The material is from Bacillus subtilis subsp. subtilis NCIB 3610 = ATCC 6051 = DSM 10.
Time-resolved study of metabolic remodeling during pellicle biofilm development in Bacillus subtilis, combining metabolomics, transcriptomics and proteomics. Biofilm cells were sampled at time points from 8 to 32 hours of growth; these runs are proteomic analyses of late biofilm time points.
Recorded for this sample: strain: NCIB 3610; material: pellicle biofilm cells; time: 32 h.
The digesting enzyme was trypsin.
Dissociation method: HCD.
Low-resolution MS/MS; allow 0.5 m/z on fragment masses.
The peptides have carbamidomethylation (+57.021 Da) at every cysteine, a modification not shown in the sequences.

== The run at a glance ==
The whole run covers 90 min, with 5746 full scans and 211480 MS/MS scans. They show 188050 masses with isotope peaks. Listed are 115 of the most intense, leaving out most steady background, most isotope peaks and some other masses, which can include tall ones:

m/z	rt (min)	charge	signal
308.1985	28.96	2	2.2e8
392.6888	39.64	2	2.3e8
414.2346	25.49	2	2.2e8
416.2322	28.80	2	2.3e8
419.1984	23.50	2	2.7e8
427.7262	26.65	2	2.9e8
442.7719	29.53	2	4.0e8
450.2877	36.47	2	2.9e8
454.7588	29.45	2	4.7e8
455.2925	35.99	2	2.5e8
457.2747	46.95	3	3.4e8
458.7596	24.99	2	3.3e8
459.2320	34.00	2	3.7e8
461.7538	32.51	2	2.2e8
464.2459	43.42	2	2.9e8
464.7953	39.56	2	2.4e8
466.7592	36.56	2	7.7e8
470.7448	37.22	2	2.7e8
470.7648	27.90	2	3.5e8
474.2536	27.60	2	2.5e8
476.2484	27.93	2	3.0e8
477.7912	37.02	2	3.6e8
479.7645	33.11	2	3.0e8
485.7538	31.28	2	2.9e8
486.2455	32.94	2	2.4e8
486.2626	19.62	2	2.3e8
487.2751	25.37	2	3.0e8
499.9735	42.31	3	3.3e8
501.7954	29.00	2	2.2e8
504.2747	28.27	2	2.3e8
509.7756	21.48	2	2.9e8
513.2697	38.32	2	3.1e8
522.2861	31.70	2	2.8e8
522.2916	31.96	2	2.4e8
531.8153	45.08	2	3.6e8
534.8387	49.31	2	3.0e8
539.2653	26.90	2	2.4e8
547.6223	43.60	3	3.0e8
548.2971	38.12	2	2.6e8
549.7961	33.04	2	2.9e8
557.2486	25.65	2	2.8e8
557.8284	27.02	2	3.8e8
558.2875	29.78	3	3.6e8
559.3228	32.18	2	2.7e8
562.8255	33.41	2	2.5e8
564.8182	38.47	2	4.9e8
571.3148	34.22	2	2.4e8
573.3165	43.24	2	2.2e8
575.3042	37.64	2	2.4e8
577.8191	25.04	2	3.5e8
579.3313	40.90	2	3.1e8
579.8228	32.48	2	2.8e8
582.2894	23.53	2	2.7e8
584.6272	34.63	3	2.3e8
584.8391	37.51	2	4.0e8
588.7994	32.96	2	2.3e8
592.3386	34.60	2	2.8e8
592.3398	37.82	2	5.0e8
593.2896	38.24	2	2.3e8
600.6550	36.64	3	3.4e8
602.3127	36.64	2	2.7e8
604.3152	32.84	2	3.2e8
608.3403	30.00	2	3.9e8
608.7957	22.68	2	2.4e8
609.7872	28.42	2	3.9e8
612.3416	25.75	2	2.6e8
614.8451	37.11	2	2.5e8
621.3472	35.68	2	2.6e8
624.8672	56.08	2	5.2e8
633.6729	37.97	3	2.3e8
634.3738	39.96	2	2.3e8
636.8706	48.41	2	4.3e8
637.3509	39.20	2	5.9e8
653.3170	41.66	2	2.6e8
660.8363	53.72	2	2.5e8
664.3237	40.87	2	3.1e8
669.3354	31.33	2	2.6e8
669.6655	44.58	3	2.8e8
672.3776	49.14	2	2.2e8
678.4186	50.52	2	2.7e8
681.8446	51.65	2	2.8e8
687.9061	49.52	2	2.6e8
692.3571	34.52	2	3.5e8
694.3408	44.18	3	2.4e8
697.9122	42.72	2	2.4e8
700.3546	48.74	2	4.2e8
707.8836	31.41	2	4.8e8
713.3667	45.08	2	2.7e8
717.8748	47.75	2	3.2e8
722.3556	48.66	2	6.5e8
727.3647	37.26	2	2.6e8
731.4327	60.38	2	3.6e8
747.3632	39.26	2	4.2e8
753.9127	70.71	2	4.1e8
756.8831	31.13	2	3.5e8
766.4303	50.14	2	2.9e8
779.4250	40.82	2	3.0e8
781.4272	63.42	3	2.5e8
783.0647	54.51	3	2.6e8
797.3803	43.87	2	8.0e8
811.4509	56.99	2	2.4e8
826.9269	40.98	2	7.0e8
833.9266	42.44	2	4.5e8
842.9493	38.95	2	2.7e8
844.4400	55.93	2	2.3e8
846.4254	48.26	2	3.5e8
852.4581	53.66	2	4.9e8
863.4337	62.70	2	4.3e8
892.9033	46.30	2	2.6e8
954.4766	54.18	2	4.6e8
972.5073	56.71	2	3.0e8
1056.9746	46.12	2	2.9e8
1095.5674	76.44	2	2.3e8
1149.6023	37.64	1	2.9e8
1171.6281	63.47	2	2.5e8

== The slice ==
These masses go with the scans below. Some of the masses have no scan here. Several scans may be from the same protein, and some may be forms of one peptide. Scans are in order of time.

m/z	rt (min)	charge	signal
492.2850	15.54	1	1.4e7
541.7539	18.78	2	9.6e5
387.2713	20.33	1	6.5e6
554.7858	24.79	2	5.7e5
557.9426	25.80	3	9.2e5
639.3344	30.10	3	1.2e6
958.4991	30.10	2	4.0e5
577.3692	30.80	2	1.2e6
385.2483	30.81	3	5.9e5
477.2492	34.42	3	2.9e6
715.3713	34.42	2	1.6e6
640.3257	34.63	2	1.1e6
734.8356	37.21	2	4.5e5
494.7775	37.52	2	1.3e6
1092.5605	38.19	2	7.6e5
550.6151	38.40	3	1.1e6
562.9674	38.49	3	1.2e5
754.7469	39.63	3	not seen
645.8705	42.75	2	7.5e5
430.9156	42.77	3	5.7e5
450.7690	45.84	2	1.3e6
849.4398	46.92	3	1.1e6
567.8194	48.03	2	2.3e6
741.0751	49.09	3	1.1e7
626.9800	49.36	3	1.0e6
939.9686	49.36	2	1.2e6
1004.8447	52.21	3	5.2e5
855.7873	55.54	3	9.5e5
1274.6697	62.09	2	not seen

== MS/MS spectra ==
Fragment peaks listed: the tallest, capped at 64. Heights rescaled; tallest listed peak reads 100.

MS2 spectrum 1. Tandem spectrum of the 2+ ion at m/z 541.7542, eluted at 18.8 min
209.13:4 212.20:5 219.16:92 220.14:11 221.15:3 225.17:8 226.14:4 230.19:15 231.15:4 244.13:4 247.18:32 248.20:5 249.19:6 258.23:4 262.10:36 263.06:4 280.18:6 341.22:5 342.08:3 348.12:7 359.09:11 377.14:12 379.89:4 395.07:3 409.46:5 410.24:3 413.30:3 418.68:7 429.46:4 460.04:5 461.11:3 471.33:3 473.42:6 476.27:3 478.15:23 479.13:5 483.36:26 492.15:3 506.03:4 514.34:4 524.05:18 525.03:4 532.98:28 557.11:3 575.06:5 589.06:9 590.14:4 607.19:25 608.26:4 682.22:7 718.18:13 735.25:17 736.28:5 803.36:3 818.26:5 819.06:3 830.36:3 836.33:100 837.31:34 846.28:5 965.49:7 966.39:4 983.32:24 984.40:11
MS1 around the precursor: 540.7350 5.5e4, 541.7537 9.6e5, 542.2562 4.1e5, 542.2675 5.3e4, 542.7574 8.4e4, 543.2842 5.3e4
Top candidate: VFTQETDDK
Estimated confidence: 0.99
From: Polyketide synthase PksL (pksL, Q05470)
Annotated peaks: 262.10 y2; 377.14 y3; 478.15 y4; 607.19 y5; 735.25 y6; 836.33 y7; 983.32 y8; 492.15 y8++; 247.18 b2; 348.12 b3; 476.27 b4; 244.13 y2-H2O; 718.18 y6-NH3; 818.26 y7-H2O; 483.36 y8-H2O++; 803.36 b7-H2O; 219.16 a2; 359.09 y3-H2O or y6-H2O++; 532.98 p-H2O++; 479.13 y4 isotope; 608.26 y5 isotope; 736.28 y6 isotope; 837.31 y7 isotope; 984.40 y8 isotope

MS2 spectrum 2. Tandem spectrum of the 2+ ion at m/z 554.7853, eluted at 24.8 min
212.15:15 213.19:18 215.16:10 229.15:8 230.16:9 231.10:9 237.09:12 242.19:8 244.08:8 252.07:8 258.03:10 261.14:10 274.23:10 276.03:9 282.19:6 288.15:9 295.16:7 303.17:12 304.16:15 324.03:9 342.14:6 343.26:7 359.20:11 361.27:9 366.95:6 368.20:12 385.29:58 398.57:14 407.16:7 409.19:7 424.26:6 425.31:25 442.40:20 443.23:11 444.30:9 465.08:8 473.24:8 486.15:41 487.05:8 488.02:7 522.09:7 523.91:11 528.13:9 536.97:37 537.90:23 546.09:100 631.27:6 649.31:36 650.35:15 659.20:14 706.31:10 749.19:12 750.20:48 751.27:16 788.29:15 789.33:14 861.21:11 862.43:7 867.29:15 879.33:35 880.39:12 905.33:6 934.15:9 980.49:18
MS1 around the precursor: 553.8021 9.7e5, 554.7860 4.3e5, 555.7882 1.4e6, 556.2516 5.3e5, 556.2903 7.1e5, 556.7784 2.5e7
Top candidate: QTETYTPIR
Estimated confidence: 0.99
From: Polyketide synthase PksL (pksL, Q05470)
Annotated peaks: 288.15 y2; 385.29 y3; 486.15 y4; 649.31 y5; 750.20 y6; 879.33 y7; 980.49 y8; 230.16 b2; 359.20 b3; 368.20 y3-NH3; 631.27 y5-H2O; 212.15 b2-H2O; 342.14 b3-NH3; 706.31 b6-H2O; 546.09 p-H2O++; 487.05 y4 isotope; 650.35 y5 isotope; 751.27 y6 isotope; 880.39 y7 isotope

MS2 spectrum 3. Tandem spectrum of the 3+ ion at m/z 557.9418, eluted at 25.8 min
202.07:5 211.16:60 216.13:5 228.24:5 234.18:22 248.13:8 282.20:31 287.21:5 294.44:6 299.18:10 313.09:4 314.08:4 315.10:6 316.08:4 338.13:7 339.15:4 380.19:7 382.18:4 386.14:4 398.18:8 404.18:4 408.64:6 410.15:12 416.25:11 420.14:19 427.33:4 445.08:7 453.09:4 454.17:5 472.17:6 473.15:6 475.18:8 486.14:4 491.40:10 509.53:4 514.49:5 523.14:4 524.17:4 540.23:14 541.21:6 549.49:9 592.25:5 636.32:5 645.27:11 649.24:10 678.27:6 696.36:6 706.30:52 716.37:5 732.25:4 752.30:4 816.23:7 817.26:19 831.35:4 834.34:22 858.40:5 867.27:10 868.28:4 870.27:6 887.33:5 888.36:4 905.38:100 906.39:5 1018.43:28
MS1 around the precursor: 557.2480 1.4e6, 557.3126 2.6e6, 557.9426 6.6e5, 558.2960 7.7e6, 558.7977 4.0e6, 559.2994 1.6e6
Top candidate: SNIGHCESAAGIAGVTK
Estimated confidence: 0.90
From: Polyketide synthase PksL (pksL, Q05470)
Annotated peaks: 248.13 y2; 404.18 y4; 475.18 y5; 645.27 y7; 716.37 y8; 202.07 b2; 315.10 b3; 867.27 b8-H2O

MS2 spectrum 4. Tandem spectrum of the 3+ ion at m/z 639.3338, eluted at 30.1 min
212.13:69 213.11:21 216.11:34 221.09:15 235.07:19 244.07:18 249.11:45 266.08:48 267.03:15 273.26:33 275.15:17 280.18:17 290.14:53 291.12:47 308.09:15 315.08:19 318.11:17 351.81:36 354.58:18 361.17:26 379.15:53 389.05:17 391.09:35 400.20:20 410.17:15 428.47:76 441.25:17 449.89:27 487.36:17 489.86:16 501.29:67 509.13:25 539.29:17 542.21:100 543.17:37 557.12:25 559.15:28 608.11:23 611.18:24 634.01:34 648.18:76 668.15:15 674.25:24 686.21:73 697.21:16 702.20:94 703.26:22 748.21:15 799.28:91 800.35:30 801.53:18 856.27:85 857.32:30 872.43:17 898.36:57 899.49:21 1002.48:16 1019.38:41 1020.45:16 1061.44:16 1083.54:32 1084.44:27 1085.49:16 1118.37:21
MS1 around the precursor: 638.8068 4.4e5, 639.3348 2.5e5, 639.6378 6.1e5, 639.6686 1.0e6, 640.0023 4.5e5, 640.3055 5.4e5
Top candidate: TNGYSVPNPNAQADVIKK
Estimated confidence: 0.99
From: Polyketide synthase PksL (pksL, Q05470)
Annotated peaks: 275.15 y2; 487.36 y4; 872.43 y8; 1083.54 y10; 542.21 y10++; 400.20 y11+++; 648.18 y12++; 216.11 b2; 273.26 b3; 1084.44 y10 isotope

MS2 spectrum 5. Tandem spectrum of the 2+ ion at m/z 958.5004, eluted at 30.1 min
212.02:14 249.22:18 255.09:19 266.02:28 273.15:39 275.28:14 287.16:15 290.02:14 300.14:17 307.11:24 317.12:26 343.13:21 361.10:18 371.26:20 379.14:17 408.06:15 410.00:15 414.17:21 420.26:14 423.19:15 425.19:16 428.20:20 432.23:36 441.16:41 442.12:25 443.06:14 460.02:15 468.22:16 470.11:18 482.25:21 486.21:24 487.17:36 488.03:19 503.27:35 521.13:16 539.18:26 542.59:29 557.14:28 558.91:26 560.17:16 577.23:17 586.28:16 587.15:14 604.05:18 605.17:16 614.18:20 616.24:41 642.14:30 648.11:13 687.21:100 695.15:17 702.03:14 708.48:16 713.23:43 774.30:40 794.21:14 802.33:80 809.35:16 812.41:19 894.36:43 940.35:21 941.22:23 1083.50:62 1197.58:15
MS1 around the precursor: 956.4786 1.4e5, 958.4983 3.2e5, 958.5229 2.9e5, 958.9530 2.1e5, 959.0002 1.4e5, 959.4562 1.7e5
The same neutral mass as scan 4, at another charge and at about the same time. Shared peaks include scan 4's b3, y2, y4 and y10.
Top candidate: TNGYSVPNPNAQADVIKK
Estimated confidence: 0.90
From: Polyketide synthase PksL (pksL, Q05470)
Annotated peaks: 275.28 y2; 487.17 y4; 1083.50 y10; 1197.58 y11; 273.15 b3; 371.26 y3-NH3; 255.09 b3-H2O; 604.05 b6-H2O; 408.06 a4

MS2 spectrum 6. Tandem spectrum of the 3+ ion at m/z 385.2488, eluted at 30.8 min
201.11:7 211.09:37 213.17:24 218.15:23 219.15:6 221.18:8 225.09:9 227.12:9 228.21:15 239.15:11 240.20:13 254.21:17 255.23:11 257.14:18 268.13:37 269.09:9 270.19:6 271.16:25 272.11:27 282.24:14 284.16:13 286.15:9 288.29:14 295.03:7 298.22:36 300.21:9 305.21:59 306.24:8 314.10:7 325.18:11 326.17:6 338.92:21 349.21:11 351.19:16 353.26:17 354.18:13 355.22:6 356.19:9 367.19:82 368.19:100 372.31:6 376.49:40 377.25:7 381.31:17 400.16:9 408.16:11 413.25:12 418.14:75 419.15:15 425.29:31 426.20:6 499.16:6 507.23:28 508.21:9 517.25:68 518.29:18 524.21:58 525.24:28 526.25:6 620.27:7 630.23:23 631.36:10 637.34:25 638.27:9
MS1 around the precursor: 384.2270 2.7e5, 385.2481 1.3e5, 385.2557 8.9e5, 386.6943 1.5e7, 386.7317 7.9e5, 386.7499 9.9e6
Top candidate: KQPAVIVLSAK
Estimated confidence: 0.99
From: Polyketide synthase PksL (pksL, Q05470)
Annotated peaks: 218.15 y2; 305.21 y3; 418.14 y4; 517.25 y5; 630.23 y6; 257.14 b2; 213.17 b4++; 524.21 b5; 637.34 b6; 201.11 y2-NH3; 620.27 b6-NH3; 425.29 b4 or b8++; 419.15 y4 isotope; 518.29 y5 isotope; 631.36 y6 isotope; 638.27 b6 isotope

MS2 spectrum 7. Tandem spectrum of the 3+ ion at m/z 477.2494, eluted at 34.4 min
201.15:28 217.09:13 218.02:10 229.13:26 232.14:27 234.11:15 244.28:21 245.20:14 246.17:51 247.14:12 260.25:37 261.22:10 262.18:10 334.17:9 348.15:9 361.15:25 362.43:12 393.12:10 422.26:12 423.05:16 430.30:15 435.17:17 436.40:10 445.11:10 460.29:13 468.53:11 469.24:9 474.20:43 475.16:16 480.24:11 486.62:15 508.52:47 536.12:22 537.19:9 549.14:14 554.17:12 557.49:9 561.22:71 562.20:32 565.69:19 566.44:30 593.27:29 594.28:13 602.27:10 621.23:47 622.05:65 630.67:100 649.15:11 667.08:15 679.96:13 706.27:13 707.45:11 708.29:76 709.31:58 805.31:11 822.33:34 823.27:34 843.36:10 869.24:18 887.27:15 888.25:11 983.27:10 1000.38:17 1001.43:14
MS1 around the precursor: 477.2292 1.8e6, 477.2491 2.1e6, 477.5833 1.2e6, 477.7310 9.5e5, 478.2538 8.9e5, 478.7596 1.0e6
Top candidate: AVEDGDHIYGIIK
Estimated confidence: 0.99
From: Polyketide synthase PksL (pksL, Q05470)
Annotated peaks: 260.25 y2; 430.30 y4; 593.27 y5; 843.36 y7; 422.26 y7++; 508.52 y9++; 565.69 y10++; 630.67 y11++; 679.96 y12++; 1000.38 b9; 706.27 y6 or b7-H2O; 594.28 y5 isotope

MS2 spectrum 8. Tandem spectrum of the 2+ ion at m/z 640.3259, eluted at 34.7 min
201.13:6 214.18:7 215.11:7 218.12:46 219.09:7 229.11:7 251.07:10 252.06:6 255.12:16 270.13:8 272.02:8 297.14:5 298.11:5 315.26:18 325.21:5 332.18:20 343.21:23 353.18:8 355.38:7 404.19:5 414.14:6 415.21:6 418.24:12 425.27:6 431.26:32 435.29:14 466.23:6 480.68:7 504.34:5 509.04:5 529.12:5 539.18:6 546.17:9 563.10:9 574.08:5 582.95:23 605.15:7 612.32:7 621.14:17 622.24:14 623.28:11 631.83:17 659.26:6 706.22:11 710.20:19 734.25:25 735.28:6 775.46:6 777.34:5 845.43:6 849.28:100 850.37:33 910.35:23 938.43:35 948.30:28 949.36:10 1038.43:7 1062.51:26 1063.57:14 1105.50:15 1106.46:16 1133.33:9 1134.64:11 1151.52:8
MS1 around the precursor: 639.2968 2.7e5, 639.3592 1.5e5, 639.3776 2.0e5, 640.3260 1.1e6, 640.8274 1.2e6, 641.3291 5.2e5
Top candidate: DRYWIDVNAK
Estimated confidence: 0.99
From: Polyketide synthase PksL (pksL, Q05470)
Annotated peaks: 218.12 y2; 332.18 y3; 431.26 y4; 546.17 y5; 659.26 y6; 845.43 y7; 582.95 y9++; 272.02 b2; 435.29 b3; 621.14 b4; 734.25 b5; 849.28 b6; 948.30 b7; 1062.51 b8; 1133.33 b9; 201.13 y2-NH3; 315.26 y3-NH3; 255.12 b2-NH3; 418.24 b3-NH3; 1105.50 a9; 735.28 b5 isotope; 850.37 b6 isotope; 949.36 b7 isotope; 1063.57 b8 isotope

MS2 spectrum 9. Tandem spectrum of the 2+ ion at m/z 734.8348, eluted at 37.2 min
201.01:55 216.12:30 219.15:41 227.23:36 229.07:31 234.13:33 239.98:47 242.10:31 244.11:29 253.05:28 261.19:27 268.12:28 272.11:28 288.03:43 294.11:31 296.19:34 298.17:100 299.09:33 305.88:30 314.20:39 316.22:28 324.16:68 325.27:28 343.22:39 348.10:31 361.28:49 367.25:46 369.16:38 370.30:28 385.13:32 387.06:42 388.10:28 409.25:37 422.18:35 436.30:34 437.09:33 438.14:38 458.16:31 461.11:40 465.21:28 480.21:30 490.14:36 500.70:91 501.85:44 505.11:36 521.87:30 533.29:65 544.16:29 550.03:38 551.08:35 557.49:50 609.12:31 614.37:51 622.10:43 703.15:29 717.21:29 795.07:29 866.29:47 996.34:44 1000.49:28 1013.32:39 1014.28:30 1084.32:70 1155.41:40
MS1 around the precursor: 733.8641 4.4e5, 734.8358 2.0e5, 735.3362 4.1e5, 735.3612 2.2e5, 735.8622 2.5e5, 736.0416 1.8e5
Top candidate: EAIAAFAADEDMSK
Estimated confidence: 0.99
From: Polyketide synthase PksL (pksL, Q05470)
Annotated peaks: 234.13 y2; 480.21 y4; 609.12 y5; 795.07 y7; 866.29 y8; 1013.32 y9; 1084.32 y10; 1155.41 y11; 201.01 b2; 314.20 b3; 385.13 b4; 438.14 b5-H2O; 1014.28 y9 isotope

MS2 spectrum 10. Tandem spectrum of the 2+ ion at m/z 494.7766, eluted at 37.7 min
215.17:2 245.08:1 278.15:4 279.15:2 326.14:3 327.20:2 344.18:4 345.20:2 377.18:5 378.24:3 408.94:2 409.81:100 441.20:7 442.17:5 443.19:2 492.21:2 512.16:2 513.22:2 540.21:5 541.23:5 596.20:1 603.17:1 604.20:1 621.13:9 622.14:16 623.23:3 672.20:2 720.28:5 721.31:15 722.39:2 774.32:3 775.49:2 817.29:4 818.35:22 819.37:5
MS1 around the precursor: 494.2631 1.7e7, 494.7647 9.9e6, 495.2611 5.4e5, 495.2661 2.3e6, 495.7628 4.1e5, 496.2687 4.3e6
Top candidate: unassigned

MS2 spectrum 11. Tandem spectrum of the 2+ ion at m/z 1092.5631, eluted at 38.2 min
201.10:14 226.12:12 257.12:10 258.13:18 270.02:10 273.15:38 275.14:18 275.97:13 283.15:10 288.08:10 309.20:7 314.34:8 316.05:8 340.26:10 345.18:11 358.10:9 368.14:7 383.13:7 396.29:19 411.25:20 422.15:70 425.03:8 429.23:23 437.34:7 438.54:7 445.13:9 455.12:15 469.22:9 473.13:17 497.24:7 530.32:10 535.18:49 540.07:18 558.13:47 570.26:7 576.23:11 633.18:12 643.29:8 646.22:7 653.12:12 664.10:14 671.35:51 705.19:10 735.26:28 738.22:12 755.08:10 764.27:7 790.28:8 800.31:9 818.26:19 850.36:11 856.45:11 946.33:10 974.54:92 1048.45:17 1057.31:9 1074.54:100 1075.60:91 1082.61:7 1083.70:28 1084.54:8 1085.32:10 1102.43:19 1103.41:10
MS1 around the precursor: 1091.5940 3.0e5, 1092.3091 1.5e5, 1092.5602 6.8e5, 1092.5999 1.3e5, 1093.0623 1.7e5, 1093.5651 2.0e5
Top candidate: EASGKPANITLQPLMTNQDR
Estimated confidence: 0.99
From: Polyketide synthase PksL (pksL, Q05470)
Annotated peaks: 633.18 y5; 764.27 y6; 974.54 y8; 1102.43 y9; 856.45 y15++; 201.10 b2; 288.08 b3; 345.18 b4; 473.13 b5; 570.26 b6; 1082.61 b11; 273.15 y2-NH3; 270.02 b3-H2O; 455.12 b5-H2O; 738.22 b8-NH3; 850.36 b9-H2O; 445.13 a5; 1083.70 p-H2O++; 1103.41 y9 isotope

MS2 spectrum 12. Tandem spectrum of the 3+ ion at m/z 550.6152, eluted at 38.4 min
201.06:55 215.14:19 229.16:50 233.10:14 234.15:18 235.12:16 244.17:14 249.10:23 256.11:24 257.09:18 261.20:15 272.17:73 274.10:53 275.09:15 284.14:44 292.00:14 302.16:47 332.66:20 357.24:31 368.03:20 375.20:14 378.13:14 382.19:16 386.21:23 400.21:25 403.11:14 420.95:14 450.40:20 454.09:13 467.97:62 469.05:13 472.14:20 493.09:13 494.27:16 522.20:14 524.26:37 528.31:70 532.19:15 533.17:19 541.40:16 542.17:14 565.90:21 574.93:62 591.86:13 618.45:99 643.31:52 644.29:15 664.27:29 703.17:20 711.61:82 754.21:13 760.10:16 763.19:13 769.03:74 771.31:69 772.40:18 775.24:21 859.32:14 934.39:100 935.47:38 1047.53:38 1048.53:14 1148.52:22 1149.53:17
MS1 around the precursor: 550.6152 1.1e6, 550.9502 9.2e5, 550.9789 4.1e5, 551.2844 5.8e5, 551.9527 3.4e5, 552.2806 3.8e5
Top candidate: IDWSTLYQDQKPR
Estimated confidence: 0.99
From: Polyketide synthase PksL (pksL, Q05470)
Annotated peaks: 272.17 y2; 400.21 y3; 528.31 y4; 643.31 y5; 771.31 y6; 386.21 y6++; 934.39 y7; 467.97 y7++; 1047.53 y8; 524.26 y8++; 1148.52 y9; 574.93 y9++; 618.45 y10++; 711.61 y11++; 769.03 y12++; 229.16 b2; 382.19 y3-H2O; 565.90 y9-H2O++; 201.06 a2; 644.29 y5 isotope; 772.40 y6 isotope; 935.47 y7 isotope; 1048.53 y8 isotope; 1149.53 y9 isotope

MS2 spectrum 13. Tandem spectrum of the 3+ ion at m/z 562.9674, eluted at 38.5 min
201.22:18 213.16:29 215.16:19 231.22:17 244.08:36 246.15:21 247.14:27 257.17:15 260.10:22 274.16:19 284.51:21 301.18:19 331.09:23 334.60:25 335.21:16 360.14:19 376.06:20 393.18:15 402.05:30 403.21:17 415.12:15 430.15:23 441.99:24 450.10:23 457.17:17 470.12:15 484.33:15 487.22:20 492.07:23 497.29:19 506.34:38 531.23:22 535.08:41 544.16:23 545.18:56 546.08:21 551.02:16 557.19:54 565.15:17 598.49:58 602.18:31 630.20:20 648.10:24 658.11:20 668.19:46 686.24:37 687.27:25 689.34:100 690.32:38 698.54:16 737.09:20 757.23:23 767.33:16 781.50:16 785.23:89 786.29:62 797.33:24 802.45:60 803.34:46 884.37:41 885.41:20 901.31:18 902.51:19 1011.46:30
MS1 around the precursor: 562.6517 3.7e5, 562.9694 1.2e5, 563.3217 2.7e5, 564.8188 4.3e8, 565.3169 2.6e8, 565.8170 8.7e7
Top candidate: QYTVAIETLHENLR
Estimated confidence: 0.99
From: Polyketide synthase PksL (pksL, Q05470)
Annotated peaks: 402.05 y3; 531.23 y4; 668.19 y5; 334.60 y5++; 781.50 y6; 441.99 y7++; 1011.46 y8; 506.34 y8++; 598.49 y10++; 698.54 y12++; 393.18 b3; 492.07 b4; 757.23 b13++; 376.06 b3-NH3; 545.18 b5-H2O; 557.19 p-H2O+++; 546.08 b5-H2O isotope

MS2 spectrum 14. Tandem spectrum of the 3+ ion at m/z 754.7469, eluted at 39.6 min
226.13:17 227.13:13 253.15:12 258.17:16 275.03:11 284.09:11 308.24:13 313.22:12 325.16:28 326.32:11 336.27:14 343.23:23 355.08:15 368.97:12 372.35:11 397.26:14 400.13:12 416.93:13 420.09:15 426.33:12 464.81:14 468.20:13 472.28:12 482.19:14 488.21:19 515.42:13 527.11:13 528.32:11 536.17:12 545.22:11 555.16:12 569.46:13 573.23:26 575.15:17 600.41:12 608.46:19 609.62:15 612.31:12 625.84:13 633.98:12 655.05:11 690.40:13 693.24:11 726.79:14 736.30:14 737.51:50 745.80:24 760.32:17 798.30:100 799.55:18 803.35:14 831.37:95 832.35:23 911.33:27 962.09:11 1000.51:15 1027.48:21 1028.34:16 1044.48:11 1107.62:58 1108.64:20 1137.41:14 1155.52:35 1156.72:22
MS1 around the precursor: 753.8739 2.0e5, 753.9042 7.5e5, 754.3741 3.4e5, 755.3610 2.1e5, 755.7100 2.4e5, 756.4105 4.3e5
Top candidate: RTEEPFAPVQPVIPKPSVDR
Estimated confidence: 0.99
From: Polyketide synthase PksL (pksL, Q05470)
Annotated peaks: 573.23 y5; 798.30 y7; 1107.62 y10; 258.17 b2; 760.32 b6; 831.37 b7; 464.81 b8++; 1027.48 b9; 1155.52 b10; 488.21 a4; 803.35 a7; 1044.48 b19++ or y19-H2O++; 832.35 b7 isotope; 1028.34 b9 isotope; 1108.64 y10 isotope; 1156.72 b10 isotope

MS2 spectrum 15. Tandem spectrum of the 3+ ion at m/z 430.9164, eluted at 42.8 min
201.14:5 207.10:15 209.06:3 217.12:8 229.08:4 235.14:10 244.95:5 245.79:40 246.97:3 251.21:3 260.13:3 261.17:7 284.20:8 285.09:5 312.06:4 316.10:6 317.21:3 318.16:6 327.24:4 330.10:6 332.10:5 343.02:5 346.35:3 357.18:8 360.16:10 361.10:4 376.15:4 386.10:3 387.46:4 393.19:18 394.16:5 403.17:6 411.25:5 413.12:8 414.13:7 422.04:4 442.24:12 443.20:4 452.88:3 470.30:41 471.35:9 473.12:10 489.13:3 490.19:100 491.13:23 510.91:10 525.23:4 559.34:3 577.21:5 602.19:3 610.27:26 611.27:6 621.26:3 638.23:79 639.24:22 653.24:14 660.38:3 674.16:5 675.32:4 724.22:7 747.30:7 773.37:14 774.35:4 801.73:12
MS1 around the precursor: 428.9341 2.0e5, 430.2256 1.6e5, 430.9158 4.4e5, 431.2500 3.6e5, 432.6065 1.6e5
Top candidate: RISLPAYPFAR
Estimated confidence: 0.99
From: Polyketide synthase PksL (pksL, Q05470)
Annotated peaks: 393.19 y3; 490.19 y4; 653.24 y5; 724.22 y6; 357.18 b3; 470.30 b4; 284.20 b5++; 638.23 b6; 473.12 y4-NH3; 442.24 a4; 245.79 y4++ or y2; 394.16 y3 isotope; 471.35 b4 isotope; 491.13 y4 isotope; 639.24 b6 isotope

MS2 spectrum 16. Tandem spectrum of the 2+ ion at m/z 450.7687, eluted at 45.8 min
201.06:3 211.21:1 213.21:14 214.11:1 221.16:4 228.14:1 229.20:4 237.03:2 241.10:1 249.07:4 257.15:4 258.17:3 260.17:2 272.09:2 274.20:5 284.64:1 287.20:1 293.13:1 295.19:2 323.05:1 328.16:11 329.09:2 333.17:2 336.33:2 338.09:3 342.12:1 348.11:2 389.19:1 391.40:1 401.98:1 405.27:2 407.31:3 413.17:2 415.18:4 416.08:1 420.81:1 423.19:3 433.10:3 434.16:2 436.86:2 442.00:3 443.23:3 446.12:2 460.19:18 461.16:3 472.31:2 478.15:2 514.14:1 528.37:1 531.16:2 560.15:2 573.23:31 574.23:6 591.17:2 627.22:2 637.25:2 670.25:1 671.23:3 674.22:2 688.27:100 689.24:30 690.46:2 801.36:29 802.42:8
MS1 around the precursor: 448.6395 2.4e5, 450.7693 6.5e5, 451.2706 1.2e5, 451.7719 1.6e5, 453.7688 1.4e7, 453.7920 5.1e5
Top candidate: VLDLWVR
Estimated confidence: 0.99
From: Polyketide synthase PksL (pksL, Q05470)
Annotated peaks: 274.20 y2; 460.19 y3; 573.23 y4; 688.27 y5; 801.36 y6; 213.21 b2; 328.16 b3; 257.15 y2-NH3; 671.23 y5-NH3; 423.19 b4-H2O; 413.17 a4; 461.16 y3 isotope; 574.23 y4 isotope; 689.24 y5 isotope; 802.42 y6 isotope

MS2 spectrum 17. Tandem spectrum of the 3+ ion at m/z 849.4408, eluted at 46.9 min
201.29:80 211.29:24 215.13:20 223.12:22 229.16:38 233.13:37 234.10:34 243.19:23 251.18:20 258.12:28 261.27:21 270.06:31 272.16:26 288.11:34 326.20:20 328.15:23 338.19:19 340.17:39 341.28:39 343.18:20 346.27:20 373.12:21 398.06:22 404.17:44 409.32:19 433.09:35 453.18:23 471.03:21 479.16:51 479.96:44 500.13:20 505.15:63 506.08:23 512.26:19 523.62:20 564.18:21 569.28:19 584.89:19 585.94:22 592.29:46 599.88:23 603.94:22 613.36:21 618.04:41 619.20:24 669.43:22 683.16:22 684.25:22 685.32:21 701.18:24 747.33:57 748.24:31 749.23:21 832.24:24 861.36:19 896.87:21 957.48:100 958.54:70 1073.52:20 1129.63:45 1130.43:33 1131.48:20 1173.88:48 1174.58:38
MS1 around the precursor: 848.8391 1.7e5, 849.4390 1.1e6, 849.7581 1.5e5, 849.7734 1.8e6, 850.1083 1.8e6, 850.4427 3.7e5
Top candidate: TVSYIEAHGTGTSLGDPIEITGLSK
Estimated confidence: 0.90
From: Polyketide synthase PksL (pksL, Q05470)
Annotated peaks: 404.17 y4; 505.15 y5; 618.04 y6; 747.33 y7; 957.48 y9; 1129.63 y11; 1173.88 y23++; 288.11 b3; 564.18 b5; 270.06 b3-H2O; 506.08 y5 isotope; 748.24 y7 isotope; 958.54 y9 isotope

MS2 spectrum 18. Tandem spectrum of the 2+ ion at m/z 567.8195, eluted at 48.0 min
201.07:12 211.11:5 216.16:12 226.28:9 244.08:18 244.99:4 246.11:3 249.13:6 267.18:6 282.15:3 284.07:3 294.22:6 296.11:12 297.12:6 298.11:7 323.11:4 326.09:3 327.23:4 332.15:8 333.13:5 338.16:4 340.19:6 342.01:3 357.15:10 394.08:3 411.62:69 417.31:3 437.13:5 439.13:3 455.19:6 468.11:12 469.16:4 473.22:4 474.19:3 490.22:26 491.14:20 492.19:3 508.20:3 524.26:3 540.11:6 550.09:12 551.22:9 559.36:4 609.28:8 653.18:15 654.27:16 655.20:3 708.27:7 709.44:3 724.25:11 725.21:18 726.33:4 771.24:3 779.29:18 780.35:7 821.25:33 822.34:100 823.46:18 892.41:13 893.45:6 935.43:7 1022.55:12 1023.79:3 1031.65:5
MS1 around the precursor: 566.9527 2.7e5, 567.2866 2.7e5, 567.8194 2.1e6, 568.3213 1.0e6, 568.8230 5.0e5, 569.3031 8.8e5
Compared with scan 15, this peptide measures about 156.10 Da lighter. Recurring here: scan 15's y4, y5 and y6. Shifted by that mass: that scan's b3 to 201.07 (b2 here).
Top candidate: ISLPAYPFAR
Estimated confidence: 0.99
From: Polyketide synthase PksL (pksL, Q05470)
Annotated peaks: 490.22 y4; 653.18 y5; 724.25 y6; 821.25 y7; 411.62 y7++; 468.11 y8++; 201.07 b2; 473.22 y4-NH3; 296.11 b3-H2O

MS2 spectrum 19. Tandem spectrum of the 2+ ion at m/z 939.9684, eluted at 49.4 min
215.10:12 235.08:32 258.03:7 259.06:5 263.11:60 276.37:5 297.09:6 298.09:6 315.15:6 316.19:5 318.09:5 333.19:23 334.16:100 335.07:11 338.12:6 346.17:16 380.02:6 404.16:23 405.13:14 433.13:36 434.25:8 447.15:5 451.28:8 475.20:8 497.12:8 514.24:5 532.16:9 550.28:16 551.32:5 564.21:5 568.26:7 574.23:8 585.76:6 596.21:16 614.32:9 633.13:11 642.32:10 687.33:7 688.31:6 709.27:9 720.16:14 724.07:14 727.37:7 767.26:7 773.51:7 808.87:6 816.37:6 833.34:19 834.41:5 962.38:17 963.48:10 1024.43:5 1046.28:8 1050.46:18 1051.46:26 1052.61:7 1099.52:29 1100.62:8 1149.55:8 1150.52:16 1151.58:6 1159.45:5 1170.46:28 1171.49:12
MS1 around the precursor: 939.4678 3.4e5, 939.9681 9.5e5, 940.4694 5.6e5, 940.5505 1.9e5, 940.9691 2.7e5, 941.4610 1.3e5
Top candidate: DFAVYLAHELSTQAGEK
Estimated confidence: 0.99
From: Polyketide synthase PksL (pksL, Q05470)
Annotated peaks: 333.19 y3; 404.16 y4; 532.16 y5; 633.13 y6; 720.16 y7; 833.34 y8; 962.38 y9; 1099.52 y10; 550.28 y10++; 1170.46 y11; 585.76 y11++; 642.32 y12++; 724.07 y13++; 773.51 y14++; 808.87 y15++; 263.11 b2; 334.16 b3; 433.13 b4; 596.21 b5; 709.27 b6; 1159.45 b10; 258.03 y2-H2O; 315.15 y3-H2O; 514.24 y5-H2O; 816.37 y8-NH3; 235.08 a2; 568.26 a5; 434.25 b4 isotope; 834.41 y8 isotope; 963.48 y9 isotope; 1100.62 y10 isotope; 1171.49 y11 isotope

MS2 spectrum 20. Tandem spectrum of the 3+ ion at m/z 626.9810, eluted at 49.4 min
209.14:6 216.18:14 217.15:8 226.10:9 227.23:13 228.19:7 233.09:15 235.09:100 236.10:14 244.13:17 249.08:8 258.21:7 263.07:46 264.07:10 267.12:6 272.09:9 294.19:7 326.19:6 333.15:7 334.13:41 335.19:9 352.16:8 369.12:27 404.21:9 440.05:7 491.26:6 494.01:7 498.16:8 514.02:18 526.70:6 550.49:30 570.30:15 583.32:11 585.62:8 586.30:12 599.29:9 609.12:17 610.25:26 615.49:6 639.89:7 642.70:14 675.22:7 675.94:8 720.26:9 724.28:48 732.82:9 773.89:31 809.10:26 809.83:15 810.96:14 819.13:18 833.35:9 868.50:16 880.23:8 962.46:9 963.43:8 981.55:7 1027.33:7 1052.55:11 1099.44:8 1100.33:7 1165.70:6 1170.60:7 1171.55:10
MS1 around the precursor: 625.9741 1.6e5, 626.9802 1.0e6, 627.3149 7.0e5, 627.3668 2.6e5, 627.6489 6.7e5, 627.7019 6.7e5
Same neutral mass as scan 19, in a different charge state and at about the same time. Shared peaks include scan 19's y9, y10, y10++, y11, y11++, y12++, y13++ and y15++.
Top candidate: DFAVYLAHELSTQAGEK
Estimated confidence: 0.99
From: Polyketide synthase PksL (pksL, Q05470)
Annotated peaks: 333.15 y3; 404.21 y4; 720.26 y7; 833.35 y8; 962.46 y9; 1099.44 y10; 550.49 y10++; 1170.60 y11; 585.62 y11++; 642.70 y12++; 724.28 y13++; 809.10 y15++; 263.07 b2; 334.13 b3; 258.21 y2-H2O; 235.09 a2; 773.89 b14++ or y14++

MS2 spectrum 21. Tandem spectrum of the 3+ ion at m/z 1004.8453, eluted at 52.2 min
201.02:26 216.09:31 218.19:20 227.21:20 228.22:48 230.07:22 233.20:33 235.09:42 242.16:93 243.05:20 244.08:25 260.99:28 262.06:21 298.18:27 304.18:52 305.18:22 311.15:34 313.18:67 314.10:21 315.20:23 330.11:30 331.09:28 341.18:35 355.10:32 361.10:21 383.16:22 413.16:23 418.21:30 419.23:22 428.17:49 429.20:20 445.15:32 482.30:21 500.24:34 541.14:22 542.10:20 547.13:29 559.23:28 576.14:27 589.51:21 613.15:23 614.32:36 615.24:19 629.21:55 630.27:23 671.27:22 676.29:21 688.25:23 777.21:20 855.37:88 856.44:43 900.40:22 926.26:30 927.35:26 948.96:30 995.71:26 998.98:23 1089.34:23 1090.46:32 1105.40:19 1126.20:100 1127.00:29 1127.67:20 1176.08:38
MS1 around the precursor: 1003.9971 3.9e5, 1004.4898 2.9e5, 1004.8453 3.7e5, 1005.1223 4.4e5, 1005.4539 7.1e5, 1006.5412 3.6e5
Top candidate: IAGVSSFGAGGVNAHILIEEYAPEPVEER isolated at M+1
Estimated confidence: 0.85
From: Polyketide synthase PksL (pksL, Q05470)
Annotated peaks: 304.18 y2; 629.21 y5; 315.20 y5++; 855.37 y7; 926.26 y8; 1089.34 y9; 1176.08 y22++; 242.16 b3; 341.18 b4; 428.17 b5; 1127.67 b23++; 429.20 b5 isotope; 630.27 y5 isotope; 856.44 y7 isotope

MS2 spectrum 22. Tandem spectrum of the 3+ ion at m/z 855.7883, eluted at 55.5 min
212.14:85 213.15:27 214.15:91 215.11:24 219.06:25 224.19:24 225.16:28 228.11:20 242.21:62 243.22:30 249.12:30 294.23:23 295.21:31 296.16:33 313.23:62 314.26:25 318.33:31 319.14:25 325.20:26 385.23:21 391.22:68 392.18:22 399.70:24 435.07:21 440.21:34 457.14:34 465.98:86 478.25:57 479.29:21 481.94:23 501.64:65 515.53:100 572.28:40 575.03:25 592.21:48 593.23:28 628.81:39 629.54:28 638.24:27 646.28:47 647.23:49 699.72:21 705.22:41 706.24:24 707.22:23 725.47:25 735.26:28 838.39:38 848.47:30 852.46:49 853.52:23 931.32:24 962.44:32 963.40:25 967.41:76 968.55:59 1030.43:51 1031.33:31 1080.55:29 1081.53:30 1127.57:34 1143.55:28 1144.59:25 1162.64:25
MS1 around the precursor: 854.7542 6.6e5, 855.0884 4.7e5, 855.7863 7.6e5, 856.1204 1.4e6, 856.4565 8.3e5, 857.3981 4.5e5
Top candidate: QLAPSLHSNVLNPNIDFLNSPFK
Estimated confidence: 0.99
From: Polyketide synthase PksL (pksL, Q05470)
Annotated peaks: 294.23 y2; 391.22 y3; 478.25 y4; 592.21 y5; 705.22 y6; 852.46 y7; 967.41 y8; 1080.55 y9; 646.28 y11++; 1162.64 y21++; 242.21 b2; 313.23 b3; 224.19 b2-H2O; 225.16 b2-NH3; 295.21 b3-H2O; 848.47 b16-H2O++; 214.15 a2; 931.32 b17++ or b9-NH3; 1127.57 y20++ or b21-H2O++; 706.24 y6 isotope; 853.52 y7 isotope; 968.55 y8 isotope

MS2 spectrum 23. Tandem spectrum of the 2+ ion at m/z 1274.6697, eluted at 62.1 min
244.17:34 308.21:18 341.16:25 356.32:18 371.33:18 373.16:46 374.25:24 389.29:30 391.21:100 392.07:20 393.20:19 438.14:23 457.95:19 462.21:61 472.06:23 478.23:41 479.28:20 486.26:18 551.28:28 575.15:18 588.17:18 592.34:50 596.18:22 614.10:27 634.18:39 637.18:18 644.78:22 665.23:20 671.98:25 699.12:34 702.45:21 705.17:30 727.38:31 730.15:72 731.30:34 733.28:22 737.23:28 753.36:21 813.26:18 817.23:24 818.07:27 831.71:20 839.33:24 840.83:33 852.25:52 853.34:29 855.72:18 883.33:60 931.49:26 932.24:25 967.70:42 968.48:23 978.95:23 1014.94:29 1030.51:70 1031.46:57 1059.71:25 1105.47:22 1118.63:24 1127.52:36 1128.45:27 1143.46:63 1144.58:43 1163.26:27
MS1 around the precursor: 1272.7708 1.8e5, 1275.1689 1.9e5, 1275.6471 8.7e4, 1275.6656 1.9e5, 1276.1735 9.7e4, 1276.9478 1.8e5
Against scan 22, the neutral mass is about 17.02 Da lighter. Shared peaks include that scan's y3, y4, y5, y6, y7 and y8.
Top candidate: (pyro)-QLAPSLHSNVLNPNIDFLNSPFK
Estimated confidence: 0.99
From: Polyketide synthase PksL (pksL, Q05470)
Annotated peaks: 391.21 y3; 478.23 y4; 592.34 y5; 705.17 y6; 852.25 y7; 967.70 y8; 1127.52 y20++; 730.15 b7; 817.23 b8; 931.49 b9; 1030.51 b10; 1143.46 b11; 373.16 y3-H2O; 462.21 b5-H2O; 702.45 a7; 575.15 b6-H2O or y5-NH3; 392.07 y3 isotope; 731.30 b7 isotope; 853.34 y7 isotope; 1031.46 b10 isotope; 1144.58 b11 isotope

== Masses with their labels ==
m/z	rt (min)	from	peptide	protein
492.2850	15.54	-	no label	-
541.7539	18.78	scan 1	VFTQETDDK	pksL
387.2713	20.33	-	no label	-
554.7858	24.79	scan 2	QTETYTPIR	pksL
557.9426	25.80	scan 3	SNIGHCESAAGIAGVTK	pksL
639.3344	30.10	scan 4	TNGYSVPNPNAQADVIKK	pksL
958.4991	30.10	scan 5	TNGYSVPNPNAQADVIKK	pksL
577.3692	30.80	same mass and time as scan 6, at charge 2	KQPAVIVLSAK	pksL
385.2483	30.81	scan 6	KQPAVIVLSAK	pksL
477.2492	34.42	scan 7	AVEDGDHIYGIIK	pksL
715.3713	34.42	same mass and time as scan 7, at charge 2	AVEDGDHIYGIIK	pksL
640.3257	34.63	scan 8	DRYWIDVNAK	pksL
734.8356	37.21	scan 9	EAIAAFAADEDMSK	pksL
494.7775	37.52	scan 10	no label	-
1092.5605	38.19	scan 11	EASGKPANITLQPLMTNQDR	pksL
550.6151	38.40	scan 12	IDWSTLYQDQKPR	pksL
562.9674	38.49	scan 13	QYTVAIETLHENLR	pksL
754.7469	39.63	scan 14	RTEEPFAPVQPVIPKPSVDR	pksL
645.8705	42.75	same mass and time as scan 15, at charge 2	RISLPAYPFAR	pksL
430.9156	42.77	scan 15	RISLPAYPFAR	pksL
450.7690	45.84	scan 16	VLDLWVR	pksL
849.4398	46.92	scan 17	TVSYIEAHGTGTSLGDPIEITGLSK	pksL
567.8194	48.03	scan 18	ISLPAYPFAR	pksL
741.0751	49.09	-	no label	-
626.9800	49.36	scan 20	DFAVYLAHELSTQAGEK	pksL
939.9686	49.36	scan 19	DFAVYLAHELSTQAGEK	pksL
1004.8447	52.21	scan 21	IAGVSSFGAGGVNAHILIEEYAPEPVEER isolated at M+1	pksL
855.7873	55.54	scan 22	QLAPSLHSNVLNPNIDFLNSPFK	pksL
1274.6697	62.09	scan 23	(pyro)-QLAPSLHSNVLNPNIDFLNSPFK	pksL

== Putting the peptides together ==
- Scans 1, 2, 3, 4, 5, 6, 7, 8, 9, 11, 12, 13, 14, 15, 16, 17, 18, 19, 20, 21, 22 and 23: 19 peptides of Polyketide synthase PksL (pksL, Q05470). These scans cover residues 2181-2193, 2203-2220, 2231-2264, 2274-2290, 2299-2321, 2346-2374, 2379-2389, 2470-2483, 2497-2503, 2507-2540, 2545-2584, 2665-2681, 2683-2691 and 2735-2748 of its 4538 residues.